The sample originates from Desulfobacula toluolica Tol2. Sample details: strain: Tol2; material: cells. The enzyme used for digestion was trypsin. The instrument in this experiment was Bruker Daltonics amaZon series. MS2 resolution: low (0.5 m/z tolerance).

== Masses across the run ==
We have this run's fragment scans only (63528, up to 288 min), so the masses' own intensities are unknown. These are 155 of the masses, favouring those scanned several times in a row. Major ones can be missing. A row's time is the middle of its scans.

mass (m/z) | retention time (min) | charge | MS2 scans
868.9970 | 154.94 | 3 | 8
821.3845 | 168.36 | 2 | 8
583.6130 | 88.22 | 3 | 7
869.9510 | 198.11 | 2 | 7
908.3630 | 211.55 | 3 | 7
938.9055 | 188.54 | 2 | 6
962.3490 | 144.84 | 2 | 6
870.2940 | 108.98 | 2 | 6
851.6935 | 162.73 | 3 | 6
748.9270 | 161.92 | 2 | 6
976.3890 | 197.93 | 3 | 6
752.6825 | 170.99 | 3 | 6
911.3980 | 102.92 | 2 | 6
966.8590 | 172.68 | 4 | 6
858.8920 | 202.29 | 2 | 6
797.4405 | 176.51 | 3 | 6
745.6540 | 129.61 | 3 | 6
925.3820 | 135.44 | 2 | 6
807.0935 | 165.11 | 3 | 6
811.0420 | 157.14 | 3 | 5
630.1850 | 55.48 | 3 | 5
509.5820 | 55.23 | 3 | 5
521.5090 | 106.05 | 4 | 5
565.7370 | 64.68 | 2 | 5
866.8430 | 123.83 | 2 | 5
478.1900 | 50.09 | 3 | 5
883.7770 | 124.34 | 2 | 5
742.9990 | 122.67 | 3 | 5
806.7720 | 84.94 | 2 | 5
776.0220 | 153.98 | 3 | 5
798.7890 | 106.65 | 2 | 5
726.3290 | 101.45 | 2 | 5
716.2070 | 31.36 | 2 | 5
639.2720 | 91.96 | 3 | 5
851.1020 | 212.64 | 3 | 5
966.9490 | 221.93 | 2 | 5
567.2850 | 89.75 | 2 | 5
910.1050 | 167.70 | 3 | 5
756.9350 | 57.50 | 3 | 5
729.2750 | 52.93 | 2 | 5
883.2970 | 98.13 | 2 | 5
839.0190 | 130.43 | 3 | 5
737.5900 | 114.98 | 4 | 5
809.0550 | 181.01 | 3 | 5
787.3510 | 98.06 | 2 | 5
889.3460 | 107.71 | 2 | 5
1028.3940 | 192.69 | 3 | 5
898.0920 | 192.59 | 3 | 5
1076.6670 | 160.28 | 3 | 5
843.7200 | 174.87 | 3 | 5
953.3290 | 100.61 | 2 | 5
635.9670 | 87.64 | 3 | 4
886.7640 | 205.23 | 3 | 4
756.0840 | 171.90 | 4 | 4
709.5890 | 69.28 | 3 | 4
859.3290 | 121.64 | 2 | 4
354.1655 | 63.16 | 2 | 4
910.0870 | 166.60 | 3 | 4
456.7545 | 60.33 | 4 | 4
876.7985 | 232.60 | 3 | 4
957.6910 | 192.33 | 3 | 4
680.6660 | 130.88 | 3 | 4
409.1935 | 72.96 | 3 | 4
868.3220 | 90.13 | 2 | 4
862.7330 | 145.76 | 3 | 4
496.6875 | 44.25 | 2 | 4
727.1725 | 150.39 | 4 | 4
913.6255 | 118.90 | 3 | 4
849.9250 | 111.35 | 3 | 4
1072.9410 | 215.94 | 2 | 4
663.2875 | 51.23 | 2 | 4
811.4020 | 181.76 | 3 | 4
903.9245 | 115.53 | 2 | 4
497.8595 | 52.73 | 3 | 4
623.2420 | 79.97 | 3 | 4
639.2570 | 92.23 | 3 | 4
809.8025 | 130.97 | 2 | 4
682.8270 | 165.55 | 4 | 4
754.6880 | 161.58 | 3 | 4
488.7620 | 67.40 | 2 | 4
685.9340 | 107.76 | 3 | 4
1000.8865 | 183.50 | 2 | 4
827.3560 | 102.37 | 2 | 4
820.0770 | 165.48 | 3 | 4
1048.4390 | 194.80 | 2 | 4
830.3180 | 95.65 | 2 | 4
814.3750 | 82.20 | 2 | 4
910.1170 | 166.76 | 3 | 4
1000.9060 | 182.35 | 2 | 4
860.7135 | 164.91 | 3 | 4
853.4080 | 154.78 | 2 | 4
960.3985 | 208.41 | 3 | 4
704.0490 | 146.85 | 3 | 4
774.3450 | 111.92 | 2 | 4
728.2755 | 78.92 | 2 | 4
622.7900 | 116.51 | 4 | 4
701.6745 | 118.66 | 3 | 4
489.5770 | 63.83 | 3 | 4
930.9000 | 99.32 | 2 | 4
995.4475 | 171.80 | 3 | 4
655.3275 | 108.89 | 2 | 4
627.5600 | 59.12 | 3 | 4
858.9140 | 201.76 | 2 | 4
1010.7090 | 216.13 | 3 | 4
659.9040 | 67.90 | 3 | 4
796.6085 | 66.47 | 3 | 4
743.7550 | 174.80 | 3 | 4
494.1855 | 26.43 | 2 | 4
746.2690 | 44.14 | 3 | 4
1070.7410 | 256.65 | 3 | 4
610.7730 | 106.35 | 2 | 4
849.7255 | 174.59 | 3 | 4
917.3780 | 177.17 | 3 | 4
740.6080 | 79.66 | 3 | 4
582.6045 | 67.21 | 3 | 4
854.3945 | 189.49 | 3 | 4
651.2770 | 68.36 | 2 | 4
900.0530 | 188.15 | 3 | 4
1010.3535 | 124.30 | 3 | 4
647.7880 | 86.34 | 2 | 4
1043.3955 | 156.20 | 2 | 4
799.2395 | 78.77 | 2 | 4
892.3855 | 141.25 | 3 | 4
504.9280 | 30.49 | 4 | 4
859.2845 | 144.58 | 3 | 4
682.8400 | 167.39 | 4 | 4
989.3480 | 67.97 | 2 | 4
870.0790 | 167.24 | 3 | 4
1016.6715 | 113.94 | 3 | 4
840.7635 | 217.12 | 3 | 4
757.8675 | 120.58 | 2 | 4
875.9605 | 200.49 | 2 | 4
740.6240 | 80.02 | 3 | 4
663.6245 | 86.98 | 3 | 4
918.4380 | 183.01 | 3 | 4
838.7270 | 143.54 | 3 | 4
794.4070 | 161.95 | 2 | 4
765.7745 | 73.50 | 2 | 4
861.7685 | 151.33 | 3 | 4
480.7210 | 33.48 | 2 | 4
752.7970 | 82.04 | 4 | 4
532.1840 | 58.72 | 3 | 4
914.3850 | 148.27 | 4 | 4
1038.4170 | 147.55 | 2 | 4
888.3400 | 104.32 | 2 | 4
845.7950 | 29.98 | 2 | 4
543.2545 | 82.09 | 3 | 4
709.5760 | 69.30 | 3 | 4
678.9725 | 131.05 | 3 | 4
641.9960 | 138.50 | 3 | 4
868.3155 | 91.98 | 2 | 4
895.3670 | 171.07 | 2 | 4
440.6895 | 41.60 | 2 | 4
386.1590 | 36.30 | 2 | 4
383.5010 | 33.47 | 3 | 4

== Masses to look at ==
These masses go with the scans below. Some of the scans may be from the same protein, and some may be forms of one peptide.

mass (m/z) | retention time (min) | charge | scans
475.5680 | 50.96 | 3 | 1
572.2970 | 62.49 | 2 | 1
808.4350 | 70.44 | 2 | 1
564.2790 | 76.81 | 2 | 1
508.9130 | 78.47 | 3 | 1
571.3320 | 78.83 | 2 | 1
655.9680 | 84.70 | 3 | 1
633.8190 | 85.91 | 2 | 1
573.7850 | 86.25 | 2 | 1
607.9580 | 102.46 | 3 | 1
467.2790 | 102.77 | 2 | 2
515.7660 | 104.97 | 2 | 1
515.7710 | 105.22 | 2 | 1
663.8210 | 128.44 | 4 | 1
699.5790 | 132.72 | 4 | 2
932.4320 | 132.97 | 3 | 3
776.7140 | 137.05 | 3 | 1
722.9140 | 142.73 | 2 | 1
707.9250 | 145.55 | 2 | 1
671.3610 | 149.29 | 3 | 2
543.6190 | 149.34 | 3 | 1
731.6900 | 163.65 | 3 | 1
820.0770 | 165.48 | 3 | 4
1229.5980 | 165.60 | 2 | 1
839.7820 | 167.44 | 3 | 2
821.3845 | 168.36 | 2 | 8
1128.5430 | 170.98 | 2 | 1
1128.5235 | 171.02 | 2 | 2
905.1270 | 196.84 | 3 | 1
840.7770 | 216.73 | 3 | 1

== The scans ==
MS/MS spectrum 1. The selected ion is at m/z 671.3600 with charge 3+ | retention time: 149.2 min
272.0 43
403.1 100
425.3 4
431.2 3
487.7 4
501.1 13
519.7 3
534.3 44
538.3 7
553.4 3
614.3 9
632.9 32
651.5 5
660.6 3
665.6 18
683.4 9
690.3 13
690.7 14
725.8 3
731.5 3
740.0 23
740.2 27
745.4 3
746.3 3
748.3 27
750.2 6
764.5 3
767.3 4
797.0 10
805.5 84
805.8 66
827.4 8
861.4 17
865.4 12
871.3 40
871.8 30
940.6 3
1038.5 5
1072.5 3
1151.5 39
Best hit: INEEKPDLVILDVMMPR
Certainty: confident
Peak labels: {"272.0": "y2", "403.1": "y3", "534.3": "y4", "748.3": "y6", "861.4": "y7", "431.2": "y7(2+)", "487.7": "y8(2+)", "651.5": "y11(2+)", "614.3": "b5", "1038.5": "b9", "519.7": "b9(2+)", "1151.5": "b10", "632.9": "b11(2+)", "690.3": "b12(2+)", "740.2": "b13(2+)", "805.5": "b14(2+)", "871.3": "b15(2+)", "683.4": "a6", "665.6": "parent-H2O(3+)"}

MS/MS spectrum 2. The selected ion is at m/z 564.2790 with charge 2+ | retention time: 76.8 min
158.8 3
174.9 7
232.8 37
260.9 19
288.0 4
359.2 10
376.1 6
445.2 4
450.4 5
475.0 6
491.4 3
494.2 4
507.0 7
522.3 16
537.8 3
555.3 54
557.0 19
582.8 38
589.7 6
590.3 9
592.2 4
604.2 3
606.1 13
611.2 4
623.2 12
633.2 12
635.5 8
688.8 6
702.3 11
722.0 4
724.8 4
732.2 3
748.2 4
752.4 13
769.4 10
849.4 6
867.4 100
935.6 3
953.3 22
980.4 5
Best hit: FIDETYAIR
Certainty: confident
Peak labels: {"174.9": "y1", "288.0": "y2", "359.2": "y3", "522.3": "y4", "623.2": "y5", "752.4": "y6", "867.4": "y7", "980.4": "y8", "260.9": "b2", "376.1": "b3", "606.1": "b5", "769.4": "b6", "953.3": "b8", "849.4": "y7-H2O", "935.6": "b8-H2O", "232.8": "a2", "555.3": "parent-H2O(2+)"}

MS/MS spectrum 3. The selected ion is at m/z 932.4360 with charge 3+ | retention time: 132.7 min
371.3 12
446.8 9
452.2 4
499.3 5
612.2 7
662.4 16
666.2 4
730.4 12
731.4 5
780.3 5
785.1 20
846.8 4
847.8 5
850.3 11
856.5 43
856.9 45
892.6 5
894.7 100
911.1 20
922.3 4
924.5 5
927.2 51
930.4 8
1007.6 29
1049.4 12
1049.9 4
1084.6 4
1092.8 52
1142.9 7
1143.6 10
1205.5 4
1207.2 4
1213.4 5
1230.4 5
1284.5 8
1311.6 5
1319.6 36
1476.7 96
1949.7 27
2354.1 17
Best hit: DNPDAVSFKETDQELVDMVYKPVR
Certainty: fairly confident
Peak labels: {"371.3": "y3", "499.3": "y4", "662.4": "y5", "892.6": "y7", "446.8": "y7(2+)", "1007.6": "y8", "1476.7": "y12", "846.8": "y14(2+)", "911.1": "y15(2+)", "1949.7": "y16", "1049.4": "y17(2+)", "1092.8": "y18(2+)", "2354.1": "y20", "856.5": "y22(3+)", "612.2": "b6", "1319.6": "b12", "894.7": "b16(2+)", "1213.4": "b21(2+)", "850.3": "y22-H2O(3+)", "730.4": "y12-NH3(2+) or y12-H2O(2+)"}

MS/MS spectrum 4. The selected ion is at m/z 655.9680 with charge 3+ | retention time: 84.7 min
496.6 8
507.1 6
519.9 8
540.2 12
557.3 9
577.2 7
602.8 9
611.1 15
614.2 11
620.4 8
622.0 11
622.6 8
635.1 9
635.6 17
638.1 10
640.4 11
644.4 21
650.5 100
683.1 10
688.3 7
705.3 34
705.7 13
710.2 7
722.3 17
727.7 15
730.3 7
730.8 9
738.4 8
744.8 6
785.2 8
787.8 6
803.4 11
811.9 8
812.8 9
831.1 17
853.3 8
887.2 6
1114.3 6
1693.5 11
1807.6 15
Best hit: ASNAGGVAVSGLEMSQNSMR
Certainty: confident
Peak labels: {"507.1": "y4", "635.1": "y5", "722.3": "y6", "853.3": "y7", "577.2": "y10(2+)", "620.4": "y11(2+)", "705.3": "y13(2+)", "811.9": "y16(2+)", "1693.5": "y17", "1807.6": "y18", "730.8": "b16(2+)", "787.8": "b17(2+)", "831.1": "b18(2+)", "540.2": "b7-NH3", "710.2": "b9-NH3", "557.3": "b7 or b13(2+)", "614.2": "b14-H2O(2+) or b14-NH3(2+)"}

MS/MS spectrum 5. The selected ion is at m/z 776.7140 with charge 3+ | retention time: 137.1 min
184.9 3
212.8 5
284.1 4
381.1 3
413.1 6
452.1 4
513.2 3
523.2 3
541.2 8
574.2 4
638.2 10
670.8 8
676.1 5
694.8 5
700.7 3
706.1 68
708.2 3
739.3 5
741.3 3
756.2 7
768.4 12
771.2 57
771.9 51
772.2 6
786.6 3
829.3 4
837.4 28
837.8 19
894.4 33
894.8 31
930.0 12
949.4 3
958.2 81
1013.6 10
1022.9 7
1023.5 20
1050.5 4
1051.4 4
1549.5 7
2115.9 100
Best hit: LVAEGANMPSTAEAVDLFIDHK
Certainty: fairly confident
Peak labels: {"771.9": "y14(2+)", "837.4": "y15(2+)", "894.4": "y16(2+)", "930.0": "y17(2+)", "958.2": "y18(2+)", "2115.9": "y20", "706.1": "y20(3+)", "212.8": "b2", "413.1": "b4", "541.2": "b6", "381.1": "y3-H2O", "670.8": "y12-H2O(2+)", "949.4": "y18-H2O(2+)", "452.1": "b5-H2O", "523.2": "b6-H2O", "638.2": "b7-NH3", "768.4": "b8-H2O", "184.9": "a2", "513.2": "a6"}

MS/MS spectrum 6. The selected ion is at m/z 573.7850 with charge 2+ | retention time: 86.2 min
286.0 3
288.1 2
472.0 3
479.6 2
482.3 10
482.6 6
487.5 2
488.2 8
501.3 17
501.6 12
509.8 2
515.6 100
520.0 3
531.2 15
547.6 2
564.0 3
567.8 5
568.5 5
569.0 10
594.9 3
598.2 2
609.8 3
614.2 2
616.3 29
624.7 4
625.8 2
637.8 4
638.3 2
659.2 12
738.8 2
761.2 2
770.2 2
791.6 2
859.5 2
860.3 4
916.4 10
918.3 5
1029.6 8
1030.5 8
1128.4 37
Best hit: VVSAMQDQGIV
Certainty: confident
Peak labels: {"288.1": "y3", "531.2": "y5", "659.2": "y6", "286.0": "b3", "488.2": "b5", "616.3": "b6", "859.5": "b8", "916.4": "b9", "1029.6": "b10", "1030.5": "y10-NH3", "598.2": "b6-H2O"}

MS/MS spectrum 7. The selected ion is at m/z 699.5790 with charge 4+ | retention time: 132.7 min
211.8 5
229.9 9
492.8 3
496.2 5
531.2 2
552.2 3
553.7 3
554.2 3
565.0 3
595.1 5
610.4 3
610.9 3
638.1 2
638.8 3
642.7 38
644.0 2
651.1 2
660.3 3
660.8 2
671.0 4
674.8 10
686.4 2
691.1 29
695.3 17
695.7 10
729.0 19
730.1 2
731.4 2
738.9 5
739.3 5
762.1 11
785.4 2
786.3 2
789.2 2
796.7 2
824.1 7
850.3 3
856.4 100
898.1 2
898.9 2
Best hit: DNPDAVSFKETDQELVDMVYKPVR
Certainty: confident
Peak labels: {"610.4": "y10(2+)", "674.8": "y11(2+)", "738.9": "y12(2+)", "729.0": "y18(3+)", "762.1": "y19(3+)", "856.4": "y22(3+)", "229.9": "b2", "660.3": "b12(2+)", "496.2": "b5-NH3", "595.1": "b6-NH3", "695.3": "parent-H2O(4+)"}

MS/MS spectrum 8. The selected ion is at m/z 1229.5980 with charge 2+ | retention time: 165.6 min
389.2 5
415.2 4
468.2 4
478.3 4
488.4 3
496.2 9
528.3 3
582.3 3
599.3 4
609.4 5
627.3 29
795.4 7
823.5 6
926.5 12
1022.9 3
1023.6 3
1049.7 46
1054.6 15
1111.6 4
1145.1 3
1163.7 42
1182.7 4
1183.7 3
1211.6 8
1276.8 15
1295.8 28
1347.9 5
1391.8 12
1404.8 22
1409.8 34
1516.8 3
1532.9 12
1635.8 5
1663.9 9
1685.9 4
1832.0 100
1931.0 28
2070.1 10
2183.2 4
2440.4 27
Best hit: LGEDIVPAMQGALNPESTFVLEK
Certainty: confident
Peak labels: {"389.2": "y3", "488.4": "y4", "823.5": "y7", "1049.7": "y9", "1163.7": "y10", "1276.8": "y11", "1347.9": "y12", "1404.8": "y13", "1532.9": "y14", "1663.9": "y15", "1832.0": "y17", "1931.0": "y18", "1022.9": "y19(2+)", "415.2": "b4", "528.3": "b5", "627.3": "b6", "795.4": "b8", "926.5": "b9", "1054.6": "b10", "1111.6": "b11", "1182.7": "b12", "1295.8": "b13", "1409.8": "b14", "1635.8": "b16", "2070.1": "b20", "2183.2": "b21", "609.4": "b6-H2O", "1391.8": "b14-H2O", "599.3": "a6", "1183.7": "b12+i"}

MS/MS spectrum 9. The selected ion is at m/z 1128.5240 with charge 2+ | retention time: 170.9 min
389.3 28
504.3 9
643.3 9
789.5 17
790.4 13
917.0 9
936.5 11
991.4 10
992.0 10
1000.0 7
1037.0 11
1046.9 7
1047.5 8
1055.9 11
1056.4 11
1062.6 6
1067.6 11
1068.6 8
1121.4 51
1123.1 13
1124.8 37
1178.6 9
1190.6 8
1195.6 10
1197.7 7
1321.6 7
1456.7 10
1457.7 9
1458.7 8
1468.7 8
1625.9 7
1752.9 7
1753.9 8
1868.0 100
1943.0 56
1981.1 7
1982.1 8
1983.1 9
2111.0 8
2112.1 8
Best hit: ALEILMENFQMFREDLEK
Certainty: confident
Peak labels: {"389.3": "y3", "504.3": "y4", "789.5": "y6", "936.5": "y7", "1067.6": "y8", "1195.6": "y9", "1456.7": "y11", "1943.0": "y15", "1752.9": "b14", "1868.0": "b15", "1981.1": "b16", "1178.6": "y9-NH3", "1068.6": "y8+i", "1457.7": "y11+i", "1753.9": "b14+i", "1982.1": "b16+i"}

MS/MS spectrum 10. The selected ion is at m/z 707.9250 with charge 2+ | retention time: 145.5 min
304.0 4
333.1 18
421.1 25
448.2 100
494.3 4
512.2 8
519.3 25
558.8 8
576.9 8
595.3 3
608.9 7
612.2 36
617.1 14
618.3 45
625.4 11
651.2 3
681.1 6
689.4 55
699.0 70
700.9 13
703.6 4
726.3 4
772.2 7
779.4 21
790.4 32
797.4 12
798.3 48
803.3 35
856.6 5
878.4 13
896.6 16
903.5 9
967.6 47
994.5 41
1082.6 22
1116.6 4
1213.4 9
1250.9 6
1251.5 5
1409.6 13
Best hit: ISVVLLTAVADSVK
Certainty: confident
Peak labels: {"333.1": "y3", "448.2": "y4", "519.3": "y5", "618.3": "y6", "689.4": "y7", "790.4": "y8", "903.5": "y9", "558.8": "y11(2+)", "512.2": "b5", "625.4": "b6", "797.4": "b8", "896.6": "b9", "967.6": "b10", "1082.6": "b11", "494.3": "b5-H2O", "779.4": "b8-H2O", "878.4": "b9-H2O", "699.0": "parent-H2O(2+)"}

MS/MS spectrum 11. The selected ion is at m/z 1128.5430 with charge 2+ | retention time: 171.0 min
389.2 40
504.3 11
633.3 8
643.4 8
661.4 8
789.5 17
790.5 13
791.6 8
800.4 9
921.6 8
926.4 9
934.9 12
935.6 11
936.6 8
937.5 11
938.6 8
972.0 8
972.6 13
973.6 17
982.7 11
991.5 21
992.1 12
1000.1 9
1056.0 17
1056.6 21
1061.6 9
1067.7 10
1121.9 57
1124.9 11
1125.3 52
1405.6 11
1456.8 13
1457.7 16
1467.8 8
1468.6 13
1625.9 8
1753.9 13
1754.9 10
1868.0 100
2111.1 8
Same precursor as scan 9 and at about the same time. Recurring here: that scan's b15, y3, y4, y6, y7, y8 and y11.
Best hit: ALEILMENFQMFREDLEK
Certainty: confident
Peak labels: {"389.2": "y3", "504.3": "y4", "633.3": "y5", "789.5": "y6", "936.6": "y7", "1067.7": "y8", "1456.8": "y11", "972.0": "y15(2+)", "800.4": "b7", "1061.6": "b9", "1467.8": "b12", "1868.0": "b15", "643.4": "a6"}

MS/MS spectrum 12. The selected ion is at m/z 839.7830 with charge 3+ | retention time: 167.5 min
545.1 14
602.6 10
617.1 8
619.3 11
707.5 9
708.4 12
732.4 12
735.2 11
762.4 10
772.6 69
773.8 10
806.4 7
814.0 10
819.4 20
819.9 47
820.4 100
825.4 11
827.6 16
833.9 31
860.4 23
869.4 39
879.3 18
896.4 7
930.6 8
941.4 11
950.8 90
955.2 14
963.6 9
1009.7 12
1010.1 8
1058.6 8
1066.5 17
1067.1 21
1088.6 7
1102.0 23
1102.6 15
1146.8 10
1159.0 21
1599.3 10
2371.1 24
Best hit: TTLADDYVPKPIDLDKLMEIVK
Certainty: confident
Peak labels: {"619.3": "y5", "732.4": "y6", "860.4": "y7", "1088.6": "y9", "545.1": "y9(2+)", "602.6": "y10(2+)", "707.5": "y12(2+)", "819.9": "y14(2+)", "869.4": "y15(2+)", "950.8": "y16(2+)", "1066.5": "y18(2+)", "1102.0": "y19(2+)", "772.6": "y20(3+)", "806.4": "y21(3+)", "617.1": "b6", "879.3": "b8", "2371.1": "b21", "762.4": "y13-H2O(2+)", "941.4": "b17-NH3(2+) or b17-H2O(2+)", "833.9": "parent-H2O(3+)"}

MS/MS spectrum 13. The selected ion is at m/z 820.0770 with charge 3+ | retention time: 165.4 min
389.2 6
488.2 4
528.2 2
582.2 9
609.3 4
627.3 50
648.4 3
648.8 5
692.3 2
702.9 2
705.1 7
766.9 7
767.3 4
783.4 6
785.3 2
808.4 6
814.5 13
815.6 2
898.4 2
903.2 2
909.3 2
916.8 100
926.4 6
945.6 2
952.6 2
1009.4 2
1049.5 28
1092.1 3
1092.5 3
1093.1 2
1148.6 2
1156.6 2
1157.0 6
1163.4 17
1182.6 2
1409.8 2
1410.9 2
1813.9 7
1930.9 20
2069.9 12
Same neutral mass as scan 8, at another charge and at about the same time. The peaks in common include scan 8's b12, b14, b20, y3, y4, y9, y10 and y18.
Best hit: LGEDIVPAMQGALNPESTFVLEK
Certainty: fairly confident
Peak labels: {"389.2": "y3", "488.2": "y4", "1049.5": "y9", "1163.4": "y10", "582.2": "y10(2+)", "702.9": "y13(2+)", "766.9": "y14(2+)", "916.8": "y17(2+)", "1930.9": "y18", "528.2": "b5", "627.3": "b6", "926.4": "b9", "1182.6": "b12", "648.8": "b13(2+)", "1409.8": "b14", "2069.9": "b20", "1092.5": "b21(2+)", "1157.0": "b22(2+)", "1813.9": "y17-H2O", "609.3": "b6-H2O", "814.5": "parent-H2O(3+)"}

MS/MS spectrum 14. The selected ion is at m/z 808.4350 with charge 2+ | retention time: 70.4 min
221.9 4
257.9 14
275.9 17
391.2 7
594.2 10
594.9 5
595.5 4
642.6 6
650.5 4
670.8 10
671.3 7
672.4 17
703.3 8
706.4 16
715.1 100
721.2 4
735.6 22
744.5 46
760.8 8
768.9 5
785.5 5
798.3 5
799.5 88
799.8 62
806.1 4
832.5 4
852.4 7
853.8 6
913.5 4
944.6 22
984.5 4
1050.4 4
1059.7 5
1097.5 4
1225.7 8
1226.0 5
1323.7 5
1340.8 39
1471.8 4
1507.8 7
Best hit: ADLEKDIQALKDEK
Certainty: confident
Peak labels: {"275.9": "y2", "391.2": "y3", "703.3": "y6", "944.6": "y8", "1059.7": "y9", "594.2": "y10(2+)", "715.1": "y12(2+)", "672.4": "b6", "785.5": "b7", "913.5": "b8", "984.5": "b9", "1097.5": "b10", "1225.7": "b11", "1340.8": "b12", "670.8": "b12(2+)", "735.6": "b13(2+)", "706.4": "y12-H2O(2+)", "1323.7": "b12-NH3", "799.5": "parent-H2O(2+)"}

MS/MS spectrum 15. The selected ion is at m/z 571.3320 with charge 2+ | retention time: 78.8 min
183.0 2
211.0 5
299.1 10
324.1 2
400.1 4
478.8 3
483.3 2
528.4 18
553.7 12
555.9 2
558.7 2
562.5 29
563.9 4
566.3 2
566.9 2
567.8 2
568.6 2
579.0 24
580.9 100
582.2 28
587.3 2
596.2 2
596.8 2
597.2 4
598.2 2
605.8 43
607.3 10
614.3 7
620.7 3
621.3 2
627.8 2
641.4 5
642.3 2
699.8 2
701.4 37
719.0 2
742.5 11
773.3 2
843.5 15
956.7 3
Best hit: NALTTLPIGGGK
Certainty: fairly confident
Peak labels: {"528.4": "y6", "641.4": "y7", "742.5": "y8", "843.5": "y9", "956.7": "y10", "478.8": "y10(2+)", "299.1": "b3", "400.1": "b4", "614.3": "b6", "483.3": "b5-H2O", "596.2": "b6-H2O", "597.2": "b6-NH3", "562.5": "parent-H2O(2+)", "598.2": "b6-NH3+i", "642.3": "y7+i"}

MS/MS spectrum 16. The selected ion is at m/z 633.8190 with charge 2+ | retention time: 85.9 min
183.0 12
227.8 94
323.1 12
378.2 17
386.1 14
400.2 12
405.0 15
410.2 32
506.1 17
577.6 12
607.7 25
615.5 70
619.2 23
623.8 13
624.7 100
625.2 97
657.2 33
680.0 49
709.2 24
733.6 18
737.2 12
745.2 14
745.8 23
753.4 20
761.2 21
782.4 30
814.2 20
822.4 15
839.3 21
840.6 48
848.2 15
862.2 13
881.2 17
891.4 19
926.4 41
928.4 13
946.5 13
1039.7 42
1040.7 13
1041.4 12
Best hit: INLSGYITEEK
Certainty: confident
Peak labels: {"405.0": "y3", "506.1": "y4", "619.2": "y5", "782.4": "y6", "839.3": "y7", "926.4": "y8", "1039.7": "y9", "227.8": "b2", "761.2": "b7", "862.2": "b8", "323.1": "b3-H2O", "410.2": "b4-H2O", "400.2": "a4", "624.7": "parent-H2O(2+)", "1040.7": "y9+i"}

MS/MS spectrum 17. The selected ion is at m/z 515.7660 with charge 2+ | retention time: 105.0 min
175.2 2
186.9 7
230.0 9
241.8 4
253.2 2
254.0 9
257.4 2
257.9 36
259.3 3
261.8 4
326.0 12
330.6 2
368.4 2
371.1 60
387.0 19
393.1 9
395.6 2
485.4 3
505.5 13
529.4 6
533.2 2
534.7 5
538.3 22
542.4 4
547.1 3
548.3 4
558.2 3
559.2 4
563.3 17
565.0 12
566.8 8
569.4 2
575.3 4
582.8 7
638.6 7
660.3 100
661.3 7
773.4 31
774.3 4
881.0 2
Best hit: AWLPGIMSR
Certainty: confident
Peak labels: {"175.2": "y1", "393.1": "y3", "254.0": "y4(2+)", "563.3": "y5", "660.3": "y6", "773.4": "y7", "387.0": "y7(2+)", "257.9": "b2", "371.1": "b3", "230.0": "a2", "661.3": "y6+i", "774.3": "y7+i"}

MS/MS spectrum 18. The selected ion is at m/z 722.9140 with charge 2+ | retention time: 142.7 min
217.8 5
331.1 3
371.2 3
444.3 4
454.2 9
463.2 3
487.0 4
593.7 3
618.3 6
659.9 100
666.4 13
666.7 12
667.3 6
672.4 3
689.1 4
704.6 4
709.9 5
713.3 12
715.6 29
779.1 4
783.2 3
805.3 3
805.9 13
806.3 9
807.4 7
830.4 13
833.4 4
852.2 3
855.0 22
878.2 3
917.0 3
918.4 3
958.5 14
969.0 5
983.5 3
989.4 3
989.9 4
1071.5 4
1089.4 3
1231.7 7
Best hit: LPYLQDAAELLAK
Certainty: confident
Peak labels: {"331.1": "y3", "444.3": "y4", "830.4": "y8", "958.5": "y9", "1071.5": "y10", "666.4": "y12(2+)", "713.3": "b6-NH3", "983.5": "b9-H2O"}

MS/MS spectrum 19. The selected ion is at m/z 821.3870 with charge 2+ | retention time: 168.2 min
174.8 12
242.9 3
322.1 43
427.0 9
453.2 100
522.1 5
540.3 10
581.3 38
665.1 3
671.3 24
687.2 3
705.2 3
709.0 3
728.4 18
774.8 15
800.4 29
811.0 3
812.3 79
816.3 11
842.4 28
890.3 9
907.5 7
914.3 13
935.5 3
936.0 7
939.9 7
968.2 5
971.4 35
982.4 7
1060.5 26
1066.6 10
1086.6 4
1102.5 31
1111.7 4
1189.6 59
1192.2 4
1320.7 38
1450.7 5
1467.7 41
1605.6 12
Compared with scan 9, the neutral mass is about 614.27 Da lighter. Shifted by that mass: that scan's y6 to 174.8 (y1 here), y7 to 322.1 (y2 here), y8 to 453.2 (y3 here), y9 to 581.3 (y4 here), y11 to 842.4 (y6 here).
Best hit: ALEILMENFQMFR
Certainty: confident
Peak labels: {"174.8": "y1", "322.1": "y2", "453.2": "y3", "581.3": "y4", "728.4": "y5", "842.4": "y6", "971.4": "y7", "1102.5": "y8", "665.1": "y10(2+)", "427.0": "b4", "540.3": "b5", "671.3": "b6", "800.4": "b7", "914.3": "b8", "1189.6": "b10", "1320.7": "b11", "1467.7": "b12", "522.1": "b5-H2O", "1450.7": "b12-NH3", "812.3": "parent-H2O(2+)"}

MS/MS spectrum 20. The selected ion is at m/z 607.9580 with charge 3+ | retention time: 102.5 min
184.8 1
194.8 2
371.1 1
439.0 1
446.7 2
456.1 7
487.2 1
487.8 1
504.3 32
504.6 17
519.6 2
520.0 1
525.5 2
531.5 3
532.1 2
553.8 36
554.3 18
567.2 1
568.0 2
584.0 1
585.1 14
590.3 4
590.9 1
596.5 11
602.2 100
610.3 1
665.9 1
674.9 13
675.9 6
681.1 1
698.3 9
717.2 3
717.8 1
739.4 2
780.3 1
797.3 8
Best hit: ETDQELVDMVYKPVR
Certainty: fairly confident
Peak labels: {"504.3": "y8(2+)", "553.8": "y9(2+)", "674.9": "y11(2+)", "739.4": "y12(2+)", "456.1": "b4-H2O", "585.1": "b5-H2O", "698.3": "b6-H2O", "797.3": "b7-H2O", "717.2": "b12-H2O(2+)", "602.2": "parent-H2O(3+)"}

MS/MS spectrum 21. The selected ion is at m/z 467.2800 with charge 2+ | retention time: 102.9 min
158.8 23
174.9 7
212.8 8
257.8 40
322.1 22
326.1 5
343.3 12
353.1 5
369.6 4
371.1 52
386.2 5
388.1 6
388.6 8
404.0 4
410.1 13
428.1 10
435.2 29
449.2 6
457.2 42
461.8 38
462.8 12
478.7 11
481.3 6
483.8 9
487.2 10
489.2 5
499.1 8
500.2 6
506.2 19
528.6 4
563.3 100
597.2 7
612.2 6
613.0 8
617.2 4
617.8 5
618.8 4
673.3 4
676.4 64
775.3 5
Best hit: TGVLGAIFR
Certainty: confident
Peak labels: {"174.9": "y1", "322.1": "y2", "435.2": "y3", "506.2": "y4", "563.3": "y5", "676.4": "y6", "775.3": "y7", "388.1": "y7(2+)", "158.8": "b2", "257.8": "b3", "371.1": "b4", "428.1": "b5", "499.1": "b6", "612.2": "b7", "489.2": "y4-NH3", "353.1": "b4-H2O", "410.1": "b5-H2O"}

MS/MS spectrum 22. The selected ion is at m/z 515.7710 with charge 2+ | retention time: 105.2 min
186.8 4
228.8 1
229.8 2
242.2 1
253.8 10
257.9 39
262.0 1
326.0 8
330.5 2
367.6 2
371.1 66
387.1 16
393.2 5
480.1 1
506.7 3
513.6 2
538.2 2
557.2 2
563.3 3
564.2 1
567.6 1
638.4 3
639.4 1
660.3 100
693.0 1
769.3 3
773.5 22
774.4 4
Same precursor as scan 17 and at about the same time. Shared peaks include scan 17's b2, b3, y3, y4(2+), y5, y6, y7 and y7(2+).
Best hit: AWLPGIMSR
Certainty: confident
Peak labels: {"393.2": "y3", "253.8": "y4(2+)", "563.3": "y5", "660.3": "y6", "330.5": "y6(2+)", "773.5": "y7", "387.1": "y7(2+)", "257.9": "b2", "371.1": "b3", "638.4": "b6", "769.3": "b7", "506.7": "parent-H2O(2+)", "564.2": "y5+i", "639.4": "b6+i", "774.4": "y7+i"}

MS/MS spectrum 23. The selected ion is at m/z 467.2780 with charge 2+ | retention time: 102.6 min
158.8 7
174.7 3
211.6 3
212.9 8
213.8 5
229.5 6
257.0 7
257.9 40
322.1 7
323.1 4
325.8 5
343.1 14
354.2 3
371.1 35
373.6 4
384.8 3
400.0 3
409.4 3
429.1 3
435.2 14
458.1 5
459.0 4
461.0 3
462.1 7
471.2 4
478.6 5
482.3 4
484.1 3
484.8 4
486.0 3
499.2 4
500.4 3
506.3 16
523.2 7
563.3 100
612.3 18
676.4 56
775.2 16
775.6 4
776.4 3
The same precursor as scan 21 and at about the same time. Recurring here: scan 21's b6, b7, y2, y3, y4, y5, y6 and y7.
Best hit: TGVLGAIFR
Certainty: confident
Peak labels: {"322.1": "y2", "435.2": "y3", "506.3": "y4", "563.3": "y5", "676.4": "y6", "775.2": "y7", "257.9": "b3", "371.1": "b4", "499.2": "b6", "612.3": "b7", "343.1": "a4", "471.2": "a6"}

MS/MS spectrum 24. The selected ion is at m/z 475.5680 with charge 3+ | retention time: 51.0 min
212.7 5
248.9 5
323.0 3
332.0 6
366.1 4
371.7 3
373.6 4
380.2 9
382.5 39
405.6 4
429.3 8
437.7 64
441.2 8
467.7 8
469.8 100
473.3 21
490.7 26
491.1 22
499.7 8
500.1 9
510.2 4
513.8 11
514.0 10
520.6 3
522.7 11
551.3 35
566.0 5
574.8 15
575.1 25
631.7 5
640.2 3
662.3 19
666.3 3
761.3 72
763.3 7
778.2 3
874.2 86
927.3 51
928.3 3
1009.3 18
Best hit: YLRDNPDAVSFK
Certainty: confident
Peak labels: {"551.3": "y5", "666.3": "y6", "763.3": "y7", "382.5": "y7(2+)", "575.1": "y10(2+)", "662.3": "b5", "380.2": "b6(2+)", "874.2": "b7", "437.7": "b7(2+)", "473.3": "b8(2+)", "522.7": "b9(2+)", "513.8": "b9-H2O(2+)", "469.8": "parent-H2O(3+)"}

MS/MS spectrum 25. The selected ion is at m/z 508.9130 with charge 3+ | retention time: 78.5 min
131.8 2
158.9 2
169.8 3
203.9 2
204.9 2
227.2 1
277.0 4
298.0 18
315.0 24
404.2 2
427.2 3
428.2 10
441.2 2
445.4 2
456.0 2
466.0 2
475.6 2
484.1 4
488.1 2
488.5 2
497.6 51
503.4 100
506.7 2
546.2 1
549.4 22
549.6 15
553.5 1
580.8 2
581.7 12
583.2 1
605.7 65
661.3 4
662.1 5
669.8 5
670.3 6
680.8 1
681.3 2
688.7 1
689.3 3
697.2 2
Best hit: WQIMINGESYKR
Certainty: confident
Peak labels: {"277.0": "y4(2+)", "427.2": "y7(2+)", "484.1": "y8(2+)", "549.4": "y9(2+)", "605.7": "y10(2+)", "670.3": "y11(2+)", "315.0": "b2", "428.2": "b3", "298.0": "b2-NH3", "503.4": "parent-H2O(3+)"}

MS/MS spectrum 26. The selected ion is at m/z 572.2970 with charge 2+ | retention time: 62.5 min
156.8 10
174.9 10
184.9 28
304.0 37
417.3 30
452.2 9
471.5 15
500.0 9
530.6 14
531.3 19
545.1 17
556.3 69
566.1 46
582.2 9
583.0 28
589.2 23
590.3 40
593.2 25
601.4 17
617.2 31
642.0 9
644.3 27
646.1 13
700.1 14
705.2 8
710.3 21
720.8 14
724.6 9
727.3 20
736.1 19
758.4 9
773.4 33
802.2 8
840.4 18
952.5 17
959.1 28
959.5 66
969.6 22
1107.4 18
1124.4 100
Best hit: ALGEENIIER
Certainty: confident
Peak labels: {"174.9": "y1", "304.0": "y2", "417.3": "y3", "530.6": "y4", "644.3": "y5", "773.4": "y6", "959.5": "y8", "184.9": "b2", "500.0": "b5", "727.3": "b7", "840.4": "b8", "969.6": "b9", "710.3": "b7-NH3", "952.5": "b9-NH3"}

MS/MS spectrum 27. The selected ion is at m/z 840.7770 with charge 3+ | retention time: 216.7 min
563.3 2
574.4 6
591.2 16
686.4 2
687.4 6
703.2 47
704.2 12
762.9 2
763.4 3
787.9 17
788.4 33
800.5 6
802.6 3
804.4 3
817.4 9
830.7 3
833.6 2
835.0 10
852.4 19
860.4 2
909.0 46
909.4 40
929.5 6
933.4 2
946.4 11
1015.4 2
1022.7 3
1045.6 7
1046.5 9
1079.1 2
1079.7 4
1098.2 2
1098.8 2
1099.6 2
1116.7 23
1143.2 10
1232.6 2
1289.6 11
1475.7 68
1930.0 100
Best hit: SFENIILEVADPVATIFFNRPK
Certainty: fairly confident
Peak labels: {"1022.7": "y8", "1289.6": "y11", "703.2": "y12(2+)", "1475.7": "y13", "788.4": "y14(2+)", "852.4": "y15(2+)", "909.0": "y16(2+)", "1930.0": "y17", "591.2": "b5", "817.4": "b7", "946.4": "b8", "1045.6": "b9", "1116.7": "b10", "574.4": "b5-NH3", "686.4": "b6-H2O", "687.4": "b6-NH3", "929.5": "b8-NH3", "1099.6": "b10-NH3", "835.0": "parent-H2O(3+)"}

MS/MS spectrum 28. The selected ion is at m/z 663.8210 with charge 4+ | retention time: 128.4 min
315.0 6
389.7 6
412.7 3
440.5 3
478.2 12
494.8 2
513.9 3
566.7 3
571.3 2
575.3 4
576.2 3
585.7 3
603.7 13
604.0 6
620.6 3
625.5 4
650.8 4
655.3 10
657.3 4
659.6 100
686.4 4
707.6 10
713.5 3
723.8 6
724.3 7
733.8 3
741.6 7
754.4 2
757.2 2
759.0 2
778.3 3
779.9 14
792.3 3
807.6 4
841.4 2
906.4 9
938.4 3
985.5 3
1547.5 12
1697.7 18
Best hit: SGAVAQGLSAINTYIGENKPEDYVR
Certainty: confident
Peak labels: {"778.3": "y6", "389.7": "y6(2+)", "906.4": "y7", "575.3": "y9(2+)", "603.7": "y10(2+)", "792.3": "y13(2+)", "1697.7": "y14", "779.9": "y21(3+)", "315.0": "b4", "571.3": "b7", "478.2": "b11(2+)", "585.7": "b13(2+)", "723.8": "b15(2+)", "707.6": "y19-H2O(3+)", "754.4": "b9-NH3", "659.6": "parent-H2O(4+)"}

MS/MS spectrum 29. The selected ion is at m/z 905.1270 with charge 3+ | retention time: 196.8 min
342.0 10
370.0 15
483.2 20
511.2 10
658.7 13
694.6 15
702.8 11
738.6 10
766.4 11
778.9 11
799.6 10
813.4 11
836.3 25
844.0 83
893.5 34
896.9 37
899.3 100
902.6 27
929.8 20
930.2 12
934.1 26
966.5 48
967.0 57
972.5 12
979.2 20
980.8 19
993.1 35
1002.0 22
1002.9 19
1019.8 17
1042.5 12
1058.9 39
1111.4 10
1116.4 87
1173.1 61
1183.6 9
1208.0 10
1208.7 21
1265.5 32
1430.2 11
Best hit: ALNALNNALFDELDIALDQIRENK
Certainty: fairly confident
Peak labels: {"902.6": "y7", "778.9": "y13(2+)", "836.3": "y14(2+)", "967.0": "y16(2+)", "1002.0": "y17(2+)", "1058.9": "y18(2+)", "1116.4": "y19(2+)", "1173.1": "y20(2+)", "1208.0": "y21(2+)", "1265.5": "y22(2+)", "844.0": "y22(3+)", "370.0": "b4", "483.2": "b5", "1042.5": "b10", "993.1": "y17-H2O(2+)", "899.3": "parent-H2O(3+)"}

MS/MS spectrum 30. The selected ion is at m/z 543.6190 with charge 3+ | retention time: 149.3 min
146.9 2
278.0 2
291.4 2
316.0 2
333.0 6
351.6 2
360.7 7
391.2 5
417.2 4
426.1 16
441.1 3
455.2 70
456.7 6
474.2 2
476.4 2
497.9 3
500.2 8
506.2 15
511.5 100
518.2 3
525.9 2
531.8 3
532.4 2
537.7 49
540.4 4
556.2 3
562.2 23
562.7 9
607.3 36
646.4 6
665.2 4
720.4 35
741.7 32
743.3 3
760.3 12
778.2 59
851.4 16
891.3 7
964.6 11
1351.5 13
Best hit: GHHSVFLMLTDIMK
Certainty: confident
Peak labels: {"278.0": "y2", "391.2": "y3", "506.2": "y4", "607.3": "y5", "720.4": "y6", "360.7": "y6(2+)", "851.4": "y7", "426.1": "y7(2+)", "964.6": "y8", "556.2": "y9(2+)", "518.2": "b5", "665.2": "b6", "333.0": "b6(2+)", "778.2": "b7", "455.2": "b8(2+)", "511.5": "b9(2+)", "562.2": "b10(2+)", "1351.5": "b12", "741.7": "b13(2+)", "417.2": "y7-H2O(2+)", "500.2": "b5-H2O", "760.3": "b7-H2O", "537.7": "parent-H2O(3+)"}

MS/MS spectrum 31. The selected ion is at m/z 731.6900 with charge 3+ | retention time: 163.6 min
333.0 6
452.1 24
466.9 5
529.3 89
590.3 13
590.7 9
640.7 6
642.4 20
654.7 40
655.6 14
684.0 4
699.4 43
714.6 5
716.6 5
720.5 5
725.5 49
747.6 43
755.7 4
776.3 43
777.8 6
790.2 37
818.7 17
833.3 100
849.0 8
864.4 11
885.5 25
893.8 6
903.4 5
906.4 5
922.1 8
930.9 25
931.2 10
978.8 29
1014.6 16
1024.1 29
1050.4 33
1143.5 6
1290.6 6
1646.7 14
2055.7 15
Best hit: HVDDSVHLFEEWGLPVWK
Certainty: confident
Peak labels: {"333.0": "y2", "529.3": "y4", "642.4": "y5", "699.4": "y6", "885.5": "y7", "1014.6": "y8", "1143.5": "y9", "1290.6": "y10", "864.4": "y14(2+)", "978.8": "y16(2+)", "790.2": "b7", "903.4": "b8", "452.1": "b8(2+)", "1050.4": "b9", "590.3": "b10(2+)", "654.7": "b11(2+)", "747.6": "b12(2+)", "776.3": "b13(2+)", "833.3": "b14(2+)", "930.9": "b16(2+)", "1024.1": "b17(2+)", "1646.7": "b14-H2O", "725.5": "parent-H2O(3+)"}

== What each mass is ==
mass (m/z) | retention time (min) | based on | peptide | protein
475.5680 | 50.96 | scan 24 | YLRDNPDAVSFK | aprA
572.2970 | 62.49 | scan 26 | ALGEENIIER | aprA
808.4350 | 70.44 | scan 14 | ADLEKDIQALKDEK | ppaC
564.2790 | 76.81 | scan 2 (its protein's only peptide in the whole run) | FIDETYAIR | Uncharacterized protein possibly related to zinc-resistance (K0NJM2) (rests on one peptide)
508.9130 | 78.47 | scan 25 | WQIMINGESYKR | aprA
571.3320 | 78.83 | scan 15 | NALTTLPIGGGK | gdhA3
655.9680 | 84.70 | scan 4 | ASNAGGVAVSGLEMSQNSMR | gdhA3
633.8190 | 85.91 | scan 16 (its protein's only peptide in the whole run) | INLSGYITEEK | lon4 (rests on one peptide)
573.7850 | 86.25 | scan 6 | VVSAMQDQGIV | gdhA3
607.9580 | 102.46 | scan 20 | ETDQELVDMVYKPVR | aprA
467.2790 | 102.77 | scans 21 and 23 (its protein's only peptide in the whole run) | TGVLGAIFR | livG (rests on one peptide)
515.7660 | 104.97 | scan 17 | AWLPGIMSR | ppaC
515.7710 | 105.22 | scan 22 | AWLPGIMSR | ppaC
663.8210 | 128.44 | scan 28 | SGAVAQGLSAINTYIGENKPEDYVR | aprA
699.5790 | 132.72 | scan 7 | DNPDAVSFKETDQELVDMVYKPVR | aprA
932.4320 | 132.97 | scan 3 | DNPDAVSFKETDQELVDMVYKPVR | aprA
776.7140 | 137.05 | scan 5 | LVAEGANMPSTAEAVDLFIDHK | gdhA3
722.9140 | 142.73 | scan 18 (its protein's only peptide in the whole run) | LPYLQDAAELLAK | dctP5 (rests on one peptide)
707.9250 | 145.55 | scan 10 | ISVVLLTAVADSVK | Two component system response regulator (K0NL74)
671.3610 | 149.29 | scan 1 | INEEKPDLVILDVMMPR | Two component system response regulator (K0NL74)
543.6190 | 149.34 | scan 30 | GHHSVFLMLTDIMK | ppaC
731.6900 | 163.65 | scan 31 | HVDDSVHLFEEWGLPVWK | aprA
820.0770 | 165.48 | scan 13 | LGEDIVPAMQGALNPESTFVLEK | ppaC
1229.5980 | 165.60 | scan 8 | LGEDIVPAMQGALNPESTFVLEK | ppaC
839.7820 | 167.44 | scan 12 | TTLADDYVPKPIDLDKLMEIVK | Two component system response regulator (K0NL74)
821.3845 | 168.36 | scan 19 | ALEILMENFQMFR | aprA
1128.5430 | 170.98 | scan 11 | ALEILMENFQMFREDLEK | aprA
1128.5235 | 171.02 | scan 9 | ALEILMENFQMFREDLEK | aprA
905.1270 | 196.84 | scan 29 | ALNALNNALFDELDIALDQIRENK | crt2
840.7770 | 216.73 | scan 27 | SFENIILEVADPVATIFFNRPK | crt2

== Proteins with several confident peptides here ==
- Scans 1, 10 and 12: 3 peptides of Two component system response regulator (TOL2_C25690, K0NL74). These scans cover residues 44-60, 79-92 and 103-124 of its 129 residues.
- Scans 3, 7, 9, 11, 19, 20, 24, 25, 26, 28 and 31: 9 peptides of AprA: adenylylsulfate reductase, alpha subunit (aprA, K0ND09). These scans cover residues 63-87, 108-125, 156-167, 176-185, 478-504 and 553-570 of its 652 residues.
- Scans 4, 5, 6 and 15: 4 peptides of Glutamate dehydrogenase (gdhA3, K0NKU6). These scans cover residues 111-122, 343-364, 372-391 and 439-449 of its 449 residues.
- Scans 8, 13, 14, 17, 22 and 30: 4 peptides of inorganic diphosphatase (ppaC, K0NEB5). These scans cover residues 29-51, 230-257 and 285-293 of its 306 residues.
- Scans 27 and 29: 2 peptides of Crt2: 3-hydroxybutyryl-CoA dehydrogenase (Crotonase) (crt2, K0NMS8). These scans cover residues 2-47 of its 262 residues.